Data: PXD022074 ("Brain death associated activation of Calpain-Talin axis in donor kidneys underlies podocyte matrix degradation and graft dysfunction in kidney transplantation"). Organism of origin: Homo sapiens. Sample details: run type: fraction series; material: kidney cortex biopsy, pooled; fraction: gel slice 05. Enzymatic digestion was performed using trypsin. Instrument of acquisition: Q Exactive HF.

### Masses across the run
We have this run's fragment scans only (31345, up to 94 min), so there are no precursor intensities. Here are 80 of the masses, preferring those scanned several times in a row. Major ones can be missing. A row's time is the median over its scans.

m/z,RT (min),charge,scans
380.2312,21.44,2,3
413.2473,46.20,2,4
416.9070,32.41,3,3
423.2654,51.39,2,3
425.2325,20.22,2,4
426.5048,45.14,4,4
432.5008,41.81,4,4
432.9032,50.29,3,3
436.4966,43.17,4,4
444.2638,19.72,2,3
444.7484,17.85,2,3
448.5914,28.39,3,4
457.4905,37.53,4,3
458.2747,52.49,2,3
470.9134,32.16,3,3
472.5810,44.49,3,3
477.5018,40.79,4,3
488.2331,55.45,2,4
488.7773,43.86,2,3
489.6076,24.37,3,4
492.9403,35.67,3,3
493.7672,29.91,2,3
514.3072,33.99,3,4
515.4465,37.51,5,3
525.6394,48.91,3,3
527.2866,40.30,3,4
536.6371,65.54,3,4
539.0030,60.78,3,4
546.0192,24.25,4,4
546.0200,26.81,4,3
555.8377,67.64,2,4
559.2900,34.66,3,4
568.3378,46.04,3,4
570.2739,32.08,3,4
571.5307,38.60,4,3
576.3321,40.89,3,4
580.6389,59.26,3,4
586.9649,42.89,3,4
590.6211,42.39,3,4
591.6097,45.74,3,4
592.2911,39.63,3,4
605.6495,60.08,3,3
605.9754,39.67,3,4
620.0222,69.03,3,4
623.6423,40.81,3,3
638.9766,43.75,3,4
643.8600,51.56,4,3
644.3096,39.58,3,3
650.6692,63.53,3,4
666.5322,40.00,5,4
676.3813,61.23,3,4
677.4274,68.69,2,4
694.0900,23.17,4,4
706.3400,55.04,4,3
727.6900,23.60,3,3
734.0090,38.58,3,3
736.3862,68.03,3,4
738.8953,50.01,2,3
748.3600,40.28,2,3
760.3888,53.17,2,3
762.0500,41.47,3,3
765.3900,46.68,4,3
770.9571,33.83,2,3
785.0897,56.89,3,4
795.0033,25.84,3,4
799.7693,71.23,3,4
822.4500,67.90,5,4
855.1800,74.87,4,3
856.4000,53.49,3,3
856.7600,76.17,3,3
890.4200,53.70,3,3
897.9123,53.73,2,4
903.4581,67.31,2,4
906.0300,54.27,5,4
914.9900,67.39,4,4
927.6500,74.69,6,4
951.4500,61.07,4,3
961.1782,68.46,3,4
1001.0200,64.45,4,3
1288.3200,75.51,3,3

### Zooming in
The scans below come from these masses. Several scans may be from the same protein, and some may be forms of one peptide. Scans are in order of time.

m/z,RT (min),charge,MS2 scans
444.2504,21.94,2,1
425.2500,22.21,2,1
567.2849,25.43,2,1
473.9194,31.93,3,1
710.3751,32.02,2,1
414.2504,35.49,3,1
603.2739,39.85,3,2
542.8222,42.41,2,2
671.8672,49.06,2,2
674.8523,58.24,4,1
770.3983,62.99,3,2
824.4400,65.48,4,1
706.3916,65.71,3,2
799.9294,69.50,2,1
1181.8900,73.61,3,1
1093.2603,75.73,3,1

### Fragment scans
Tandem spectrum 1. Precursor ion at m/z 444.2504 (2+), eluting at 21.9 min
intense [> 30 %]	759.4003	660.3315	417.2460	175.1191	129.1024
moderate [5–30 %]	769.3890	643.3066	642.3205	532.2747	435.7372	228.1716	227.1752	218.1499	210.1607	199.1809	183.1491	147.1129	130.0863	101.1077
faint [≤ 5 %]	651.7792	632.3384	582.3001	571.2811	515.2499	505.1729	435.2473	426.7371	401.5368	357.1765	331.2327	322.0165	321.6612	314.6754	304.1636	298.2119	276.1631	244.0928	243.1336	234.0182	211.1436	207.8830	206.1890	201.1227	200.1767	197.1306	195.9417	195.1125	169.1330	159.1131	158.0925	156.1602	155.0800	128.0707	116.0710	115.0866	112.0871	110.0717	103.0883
Potential peptides:
- KVQDLER (confidence 0.99)
Protein: Angiotensin-converting enzyme (ACE, P12821)
Assigned peaks: 101.1077 [a1], 112.0871 [immonium R-NH3], 158.0925 [y1-NH3], 175.1191 [y1], 200.1767 [a2], 210.1607 [b2-H2O], 211.1436 [b2-NH3], 228.1716 [b2], 243.1336 [int. LE], 244.0928 [int. QD], 304.1636 [y2], 321.6612 [y5-H2O++], 357.1765 [int. QDL], 417.2460 [y3], 435.2473 [p-H2O++], 435.7372 [p-NH3++], 515.2499 [y4-NH3], 532.2747 [y4], 642.3205 [y5-H2O], 643.3066 [y5-NH3], 660.3315 [y5], 759.4003 [y6]

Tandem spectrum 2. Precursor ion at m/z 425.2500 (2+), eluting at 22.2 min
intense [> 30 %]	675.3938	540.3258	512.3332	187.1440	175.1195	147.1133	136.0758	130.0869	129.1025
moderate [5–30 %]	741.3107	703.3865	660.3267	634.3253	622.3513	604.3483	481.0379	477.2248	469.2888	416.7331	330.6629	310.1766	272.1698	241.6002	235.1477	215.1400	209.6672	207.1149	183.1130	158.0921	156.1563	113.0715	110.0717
Potential peptides:
- RALQAYK (confidence 0.75)
Assigned peaks: 129.1025 [y1-H2O], 130.0869 [y1-NH3], 136.0758 [immonium Y], 147.1133 [y1], 235.1477 [b4++], 310.1766 [y2], 416.7331 [p-NH3++], 469.2888 [b4], 512.3332 [a5], 540.3258 [b5], 622.3513 [y5], 675.3938 [a6], 703.3865 [b6]

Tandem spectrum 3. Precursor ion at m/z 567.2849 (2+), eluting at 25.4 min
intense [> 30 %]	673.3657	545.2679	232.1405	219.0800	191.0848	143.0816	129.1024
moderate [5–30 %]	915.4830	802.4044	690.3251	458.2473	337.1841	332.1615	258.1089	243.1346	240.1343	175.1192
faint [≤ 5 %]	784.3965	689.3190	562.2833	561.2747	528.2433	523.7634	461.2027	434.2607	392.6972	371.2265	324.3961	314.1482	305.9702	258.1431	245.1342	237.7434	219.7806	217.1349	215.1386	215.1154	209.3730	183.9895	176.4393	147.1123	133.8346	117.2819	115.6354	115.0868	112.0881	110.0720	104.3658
Potential peptides:
- SMLEKPTDGR (confidence 0.99)
Protein: Angiotensin-converting enzyme (ACE, P12821)
Assigned peaks: 112.0881 [immonium R-NH3], 175.1192 [y1], 191.0848 [a2], 215.1154 [y2-NH3], 215.1386 [int. LE-CO], 219.0800 [b2], 232.1405 [y2], 240.1343 [int. EK-H2O], 243.1346 [int. LE], 258.1431 [int. EK], 314.1482 [b3-H2O], 332.1615 [b3], 337.1841 [y6++], 371.2265 [int. LEK], 392.6972 [y7-H2O++], 458.2473 [y8++], 461.2027 [b4], 523.7634 [y9++], 528.2433 [y5-NH3], 545.2679 [y5], 673.3657 [y6], 784.3965 [y7-H2O], 802.4044 [y7], 915.4830 [y8]

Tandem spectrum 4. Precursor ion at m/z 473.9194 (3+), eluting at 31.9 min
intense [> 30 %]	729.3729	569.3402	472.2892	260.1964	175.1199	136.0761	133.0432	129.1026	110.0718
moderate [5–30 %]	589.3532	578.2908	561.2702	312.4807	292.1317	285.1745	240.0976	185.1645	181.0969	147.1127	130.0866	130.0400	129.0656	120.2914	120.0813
Potential peptides:
- TKYQGIC(cam)PPVTR (confidence 0.90)
Protein: Angiotensin-converting enzyme (ACE, P12821)
Assigned peaks: 133.0432 [immonium C(cam)], 136.0761 [immonium Y], 175.1199 [y1], 285.1745 [y5++], 292.1317 [int. YQ], 472.2892 [y4], 561.2702 [b5-NH3], 569.3402 [y5], 578.2908 [b5], 729.3729 [y6]

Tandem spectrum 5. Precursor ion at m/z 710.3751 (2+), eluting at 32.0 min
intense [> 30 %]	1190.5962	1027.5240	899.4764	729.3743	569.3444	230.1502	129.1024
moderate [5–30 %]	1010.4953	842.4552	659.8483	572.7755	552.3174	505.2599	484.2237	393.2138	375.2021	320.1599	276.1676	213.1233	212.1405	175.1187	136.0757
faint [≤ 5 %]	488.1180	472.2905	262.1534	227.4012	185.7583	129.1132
The same neutral mass as scan 4, at another charge and at about the same time. Recurring here: that scan's y1, y4, y5 and y6.
Potential peptides:
- TKYQGIC(cam)PPVTR (confidence 0.99)
Protein: Angiotensin-converting enzyme (ACE, P12821)
Assigned peaks: 129.1132 [immonium R], 136.0757 [immonium Y], 175.1187 [y1], 212.1405 [b2-H2O], 213.1233 [b2-NH3], 230.1502 [b2], 276.1676 [y2], 375.2021 [b3-H2O], 393.2138 [b3], 472.2905 [y4], 505.2599 [y9-H2O++], 552.3174 [y5-NH3], 569.3444 [y5], 659.8483 [y11++], 729.3743 [y6], 842.4552 [y7], 899.4764 [y8], 1010.4953 [y9-NH3], 1027.5240 [y9], 1190.5962 [y10]

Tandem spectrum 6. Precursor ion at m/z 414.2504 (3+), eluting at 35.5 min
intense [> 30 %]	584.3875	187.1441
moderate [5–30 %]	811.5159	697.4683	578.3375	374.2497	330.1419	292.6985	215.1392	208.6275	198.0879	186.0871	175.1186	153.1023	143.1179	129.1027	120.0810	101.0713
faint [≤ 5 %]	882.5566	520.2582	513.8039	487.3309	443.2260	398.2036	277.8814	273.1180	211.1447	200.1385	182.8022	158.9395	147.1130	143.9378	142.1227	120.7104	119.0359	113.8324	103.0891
Potential peptides:
- TLGSANLPLAKR (confidence 0.99)
Protein: Angiotensin-converting enzyme (ACE, P12821)
Assigned peaks: 175.1186 [y1], 186.0871 [int. AN], 187.1441 [a2], 200.1385 [int. AK], 211.1447 [int. LP], 215.1392 [b2], 273.1180 [int. SAN], 292.6985 [y5++], 330.1419 [int. GSAN], 374.2497 [y3], 487.3309 [y4], 513.8039 [y10++], 584.3875 [y5], 697.4683 [y6], 811.5159 [y7], 882.5566 [y8]

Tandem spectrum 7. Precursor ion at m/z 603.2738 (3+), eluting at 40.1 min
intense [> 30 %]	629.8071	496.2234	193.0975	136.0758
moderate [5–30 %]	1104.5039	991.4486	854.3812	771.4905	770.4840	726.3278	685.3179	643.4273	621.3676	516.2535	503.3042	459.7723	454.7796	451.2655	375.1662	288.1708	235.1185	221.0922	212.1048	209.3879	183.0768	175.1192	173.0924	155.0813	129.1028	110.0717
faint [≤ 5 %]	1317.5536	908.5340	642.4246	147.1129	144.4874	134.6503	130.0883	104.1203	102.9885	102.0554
Potential peptides:
- EAGYEGPLHQC(cam)DIYR (confidence 0.99)
Protein: Angiotensin-converting enzyme (ACE, P12821)
Assigned peaks: 102.0554 [a1], 110.0717 [immonium H], 136.0758 [immonium Y], 155.0813 [int. GP], 173.0924 [a2], 175.1192 [y1], 183.0768 [b2-H2O], 193.0975 [int. GY-CO], 221.0922 [int. GY], 451.2655 [y3], 496.2234 [y7++], 629.8071 [y10++], 685.3179 [y11-H2O++], 726.3278 [y5], 854.3812 [y6], 991.4486 [y7], 1104.5039 [y8]

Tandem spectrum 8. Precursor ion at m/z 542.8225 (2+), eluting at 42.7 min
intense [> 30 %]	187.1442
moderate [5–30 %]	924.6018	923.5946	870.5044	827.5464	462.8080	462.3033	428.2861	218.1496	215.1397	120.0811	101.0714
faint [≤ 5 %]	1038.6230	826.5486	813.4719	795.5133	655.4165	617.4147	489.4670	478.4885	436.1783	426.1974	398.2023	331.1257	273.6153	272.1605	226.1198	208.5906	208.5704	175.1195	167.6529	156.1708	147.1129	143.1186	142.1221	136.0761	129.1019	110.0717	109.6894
Relative to scan 6, this peptide measures about 156.10 Da lighter. The peaks in common include scan 6's b2. Moved by the same mass: that scan's y3 to 218.1496 (y2 here), y5 to 428.2861 (y4 here), y7 to 655.4165 (y6 here).
Potential peptides:
- TLGSANLPLAK (confidence 0.99)
Protein: Angiotensin-converting enzyme (ACE, P12821)
Assigned peaks: 129.1019 [y1-H2O], 147.1129 [y1], 187.1442 [a2], 215.1397 [b2], 218.1496 [y2], 272.1605 [b3], 428.2861 [y4], 655.4165 [y6], 870.5044 [y9]

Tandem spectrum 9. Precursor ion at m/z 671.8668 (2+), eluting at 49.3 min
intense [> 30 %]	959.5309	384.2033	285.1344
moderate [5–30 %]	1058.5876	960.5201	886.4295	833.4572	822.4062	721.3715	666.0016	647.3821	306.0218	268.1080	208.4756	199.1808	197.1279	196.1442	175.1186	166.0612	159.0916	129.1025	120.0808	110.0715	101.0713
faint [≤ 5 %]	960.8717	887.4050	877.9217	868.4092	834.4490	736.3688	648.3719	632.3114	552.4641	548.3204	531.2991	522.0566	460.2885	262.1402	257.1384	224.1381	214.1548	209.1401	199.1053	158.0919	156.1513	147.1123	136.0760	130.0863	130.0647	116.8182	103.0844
Potential peptides:
- FHVPNVTPYIR (confidence 0.90)
Protein: Angiotensin-converting enzyme (ACE, P12821)
Assigned peaks: 110.0715 [immonium H], 120.0808 [immonium F], 136.0760 [immonium Y], 158.0919 [y1-NH3], 175.1186 [y1], 197.1279 [int. VP], 257.1384 [a2], 285.1344 [b2], 384.2033 [b3], 548.3204 [y4], 959.5309 [y8]

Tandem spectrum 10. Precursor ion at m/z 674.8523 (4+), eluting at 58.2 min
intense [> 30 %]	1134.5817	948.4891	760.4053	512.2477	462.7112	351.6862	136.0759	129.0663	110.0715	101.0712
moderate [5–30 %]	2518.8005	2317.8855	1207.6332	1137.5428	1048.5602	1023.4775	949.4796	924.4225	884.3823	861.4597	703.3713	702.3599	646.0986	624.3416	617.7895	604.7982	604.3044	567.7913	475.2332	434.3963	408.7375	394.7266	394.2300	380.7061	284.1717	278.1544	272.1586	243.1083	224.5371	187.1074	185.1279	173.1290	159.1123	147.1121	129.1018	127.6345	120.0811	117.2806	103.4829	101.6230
Potential peptides:
- GANPGFHEAIGDVLALSVSTPEHLHK (confidence 0.90)
Protein: Angiotensin-converting enzyme (ACE, P12821)
Assigned peaks: 101.0712 [a2], 110.0715 [immonium H], 120.0811 [immonium F], 129.0663 [b2], 129.1018 [y1-H2O], 147.1121 [y1], 159.1123 [int. SV-CO], 185.1279 [int. AI], 187.1074 [int. SV], 243.1083 [b3], 272.1586 [int. ALS], 284.1717 [y2], 380.7061 [y6++], 567.7913 [y10++], 624.3416 [y11++], 760.4053 [y6], 861.4597 [y7], 948.4891 [y8], 1134.5817 [y10]

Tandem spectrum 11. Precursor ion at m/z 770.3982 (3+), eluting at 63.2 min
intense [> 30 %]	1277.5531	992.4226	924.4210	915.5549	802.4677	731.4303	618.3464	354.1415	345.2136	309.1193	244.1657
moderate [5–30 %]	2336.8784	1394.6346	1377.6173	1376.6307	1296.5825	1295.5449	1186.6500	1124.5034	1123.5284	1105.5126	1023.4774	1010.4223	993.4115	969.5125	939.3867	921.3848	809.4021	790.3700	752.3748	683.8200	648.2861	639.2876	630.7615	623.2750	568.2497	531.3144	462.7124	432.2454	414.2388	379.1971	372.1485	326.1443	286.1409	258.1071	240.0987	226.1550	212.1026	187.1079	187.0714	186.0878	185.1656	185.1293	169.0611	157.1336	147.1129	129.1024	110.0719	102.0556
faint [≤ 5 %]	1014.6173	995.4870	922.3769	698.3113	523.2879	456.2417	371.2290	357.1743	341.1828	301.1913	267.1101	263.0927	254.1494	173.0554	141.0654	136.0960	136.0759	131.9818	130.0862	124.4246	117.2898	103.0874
Potential peptides:
- EGANPGFHEAIGDVLALSVSTPK (confidence 0.99)
Protein: Angiotensin-converting enzyme (ACE, P12821)
Assigned peaks: 102.0556 [a1], 110.0719 [immonium H], 129.1024 [y1-H2O], 130.0862 [y1-NH3], 147.1129 [y1], 157.1336 [int. AI-CO], 169.0611 [b2-H2O], 173.0554 [int. GD], 185.1293 [int. AI], 186.0878 [int. AN], 187.0714 [b2], 187.1079 [int. SV], 212.1026 [int. NP], 226.1550 [y2-H2O], 240.0987 [b3-H2O], 244.1657 [y2], 258.1071 [b3], 267.1101 [int. HE], 286.1409 [int. IGD], 345.2136 [y3], 354.1415 [b4-H2O], 357.1743 [int. AIGD], 371.2290 [int. ALSV], 372.1485 [b4], 414.2388 [y4-H2O], 432.2454 [y4], 531.3144 [y5], 568.2497 [int. PGFHE], 618.3464 [y6], 639.2876 [b13-H2O++], 648.2861 [b13++], 731.4303 [y7], 802.4677 [y8], 915.5549 [y9], 921.3848 [b9-H2O], 922.3769 [b9-NH3], 969.5125 [y19++], 992.4226 [b10-H2O], 993.4115 [b10-NH3], 1014.6173 [y10], 1105.5126 [b11-H2O], 1277.5531 [b13-H2O], 1376.6307 [b14-H2O], 1377.6173 [b14-NH3], 1394.6346 [b14]

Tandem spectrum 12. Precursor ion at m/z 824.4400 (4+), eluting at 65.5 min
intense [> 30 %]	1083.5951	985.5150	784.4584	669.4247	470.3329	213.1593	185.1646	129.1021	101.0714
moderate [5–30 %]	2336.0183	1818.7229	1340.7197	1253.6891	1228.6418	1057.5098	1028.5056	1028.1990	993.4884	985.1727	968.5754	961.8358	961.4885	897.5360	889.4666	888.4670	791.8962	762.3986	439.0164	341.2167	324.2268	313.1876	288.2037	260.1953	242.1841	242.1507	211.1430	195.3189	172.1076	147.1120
Potential peptides:
- VLQAGSSRPWQEVLKDM(ox)VGLDALDAQPLLK isolated at M+1 (confidence 0.55)
- VLQAGSSRPWQ(deam)EVLKDM(ox)VGLDALDAQPLLK (confidence 0.20)
The 1 Da shift has two readings: isotope or deamidation.
Protein: Angiotensin-converting enzyme (ACE, P12821), if the peptide is right
Assigned peaks (best match): 101.0714 [immonium Q], 129.1021 [y1-H2O], 147.1120 [y1], 185.1646 [a2], 211.1430 [int. PL], 213.1593 [b2], 242.1507 [int. LQ], 242.1841 [y2-H2O], 260.1953 [y2], 313.1876 [int. LQA], 324.2268 [int. PLL], 341.2167 [b3], 470.3329 [y4], 669.4247 [y6], 784.4584 [y7], 889.4666 [b16-NH3++], 897.5360 [y8], 961.4885 [y26+++], 968.5754 [y9], 985.1727 [y27+++], 985.5150 [y27+++ M+1], 1083.5951 [y10], 1253.6891 [y12]

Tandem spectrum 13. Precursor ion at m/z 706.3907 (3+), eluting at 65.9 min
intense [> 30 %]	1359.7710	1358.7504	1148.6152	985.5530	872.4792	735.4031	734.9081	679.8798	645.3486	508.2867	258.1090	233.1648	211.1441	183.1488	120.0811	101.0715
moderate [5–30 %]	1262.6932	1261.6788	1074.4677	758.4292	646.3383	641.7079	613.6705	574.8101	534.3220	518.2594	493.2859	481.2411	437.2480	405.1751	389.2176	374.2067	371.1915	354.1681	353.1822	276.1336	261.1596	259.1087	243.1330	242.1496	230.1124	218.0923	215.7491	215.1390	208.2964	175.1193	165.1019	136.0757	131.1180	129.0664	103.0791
Potential peptides:
- LFQELQPLYLNLHAYVR (confidence 0.99)
Protein: Angiotensin-converting enzyme (ACE, P12821)
Assigned peaks: 101.0715 [immonium Q], 120.0811 [immonium F], 136.0757 [immonium Y], 175.1193 [y1], 183.1488 [int. PL-CO], 211.1441 [int. PL], 215.1390 [int. EL-CO], 230.1124 [int. QE-CO], 233.1648 [a2], 242.1496 [int. LQ], 243.1330 [int. EL], 258.1090 [int. QE], 261.1596 [b2], 276.1336 [int. FQ], 353.1822 [int. QEL-H2O], 371.1915 [int. QEL], 374.2067 [int. PLY], 389.2176 [b3], 405.1751 [int. FQE], 437.2480 [y3], 493.2859 [y8++], 508.2867 [y4], 518.2594 [b4], 574.8101 [y9++], 645.3486 [y5], 679.8798 [y11++], 735.4031 [y12-NH3++], 758.4292 [y6], 872.4792 [y7], 985.5530 [y8], 1148.6152 [y9], 1358.7504 [y11]

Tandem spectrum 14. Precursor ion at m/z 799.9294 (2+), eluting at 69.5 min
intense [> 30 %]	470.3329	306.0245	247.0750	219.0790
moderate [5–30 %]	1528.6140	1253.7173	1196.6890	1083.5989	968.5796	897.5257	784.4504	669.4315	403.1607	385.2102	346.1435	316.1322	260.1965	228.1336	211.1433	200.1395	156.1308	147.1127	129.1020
Potential peptides:
- DMVGLDALDAQPLLK (confidence 0.99)
Protein: Angiotensin-converting enzyme (ACE, P12821)
Assigned peaks: 129.1020 [y1-H2O], 147.1127 [y1], 211.1433 [int. PL], 219.0790 [a2], 247.0750 [b2], 260.1965 [y2], 346.1435 [b3], 385.2102 [int. VGLD], 403.1607 [b4], 470.3329 [y4], 669.4315 [y6], 784.4504 [y7], 897.5257 [y8], 968.5796 [y9], 1083.5989 [y10], 1196.6890 [y11], 1253.7173 [y12]

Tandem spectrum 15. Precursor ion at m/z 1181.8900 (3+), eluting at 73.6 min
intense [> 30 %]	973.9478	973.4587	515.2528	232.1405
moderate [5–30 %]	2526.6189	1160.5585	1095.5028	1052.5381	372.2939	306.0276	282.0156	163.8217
Potential peptides:
- VAEEFFTSLELSPM(ox)PPEFWEGSMLEKPADGR isolated at M+1 (confidence 0.50)
- VAEEFFTSLELSP(ox)MPPEFWEGSMLEKPADGR isolated at M+1 (confidence 0.10)
Same sequence; the site is what is uncertain.
Protein: Angiotensin-converting enzyme (ACE, P12821), if the peptide is right
Assigned peaks (best match): 232.1405 [y2], 515.2528 [y5], 973.4587 [y17++], 1095.5028 [y19++]

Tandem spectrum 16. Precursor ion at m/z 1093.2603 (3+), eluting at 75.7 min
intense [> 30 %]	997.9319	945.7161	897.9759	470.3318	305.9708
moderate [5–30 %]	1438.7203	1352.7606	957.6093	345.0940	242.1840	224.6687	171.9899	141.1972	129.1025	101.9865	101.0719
Potential peptides:
- VLQAGSSRPWQEVLKDMVGLDALDAQPLLK (confidence 0.60)
Protein: Angiotensin-converting enzyme (ACE, P12821), if the peptide is right
Assigned peaks: 101.0719 [immonium Q], 129.1025 [y1-H2O], 242.1840 [y2-H2O], 470.3318 [y4], 897.9759 [b16++], 1352.7606 [y13], 1438.7203 [b13]

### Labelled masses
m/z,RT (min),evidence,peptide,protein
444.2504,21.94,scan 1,KVQDLER,ACE
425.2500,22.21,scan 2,RALQAYK (uncertain),-
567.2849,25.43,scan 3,SMLEKPTDGR,ACE
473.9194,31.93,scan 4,TKYQGIC(cam)PPVTR,ACE
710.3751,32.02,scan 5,TKYQGIC(cam)PPVTR,ACE
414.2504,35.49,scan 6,TLGSANLPLAKR,ACE
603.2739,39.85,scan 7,EAGYEGPLHQC(cam)DIYR,ACE
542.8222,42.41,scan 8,TLGSANLPLAK,ACE
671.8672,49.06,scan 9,FHVPNVTPYIR,ACE
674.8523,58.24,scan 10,GANPGFHEAIGDVLALSVSTPEHLHK,ACE
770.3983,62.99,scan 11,EGANPGFHEAIGDVLALSVSTPK,ACE
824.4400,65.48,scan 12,VLQAGSSRPWQEVLKDM(ox)VGLDALDAQPLLK isolated at M+1 (uncertain),"ACE, if the peptide is right"
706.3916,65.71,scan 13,LFQELQPLYLNLHAYVR,ACE
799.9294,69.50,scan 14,DMVGLDALDAQPLLK,ACE
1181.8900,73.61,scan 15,VAEEFFTSLELSPM(ox)PPEFWEGSMLEKPADGR isolated at M+1 (only a guess),"ACE, if the peptide is right"
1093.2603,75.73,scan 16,VLQAGSSRPWQEVLKDMVGLDALDAQPLLK (uncertain),"ACE, if the peptide is right"

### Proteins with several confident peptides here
- Scans 1, 3, 4, 5, 6, 7, 8, 9, 10, 11, 13 and 14: 11 peptides of Angiotensin-converting enzyme (ACE, P12821). These scans cover residues 126-137, 411-436, 497-508, 519-529, 547-561, 587-601, 723-729, 841-857, 944-953 and 1008-1030 of its 1306 residues. Scans 12, 15 and 16 may belong here too.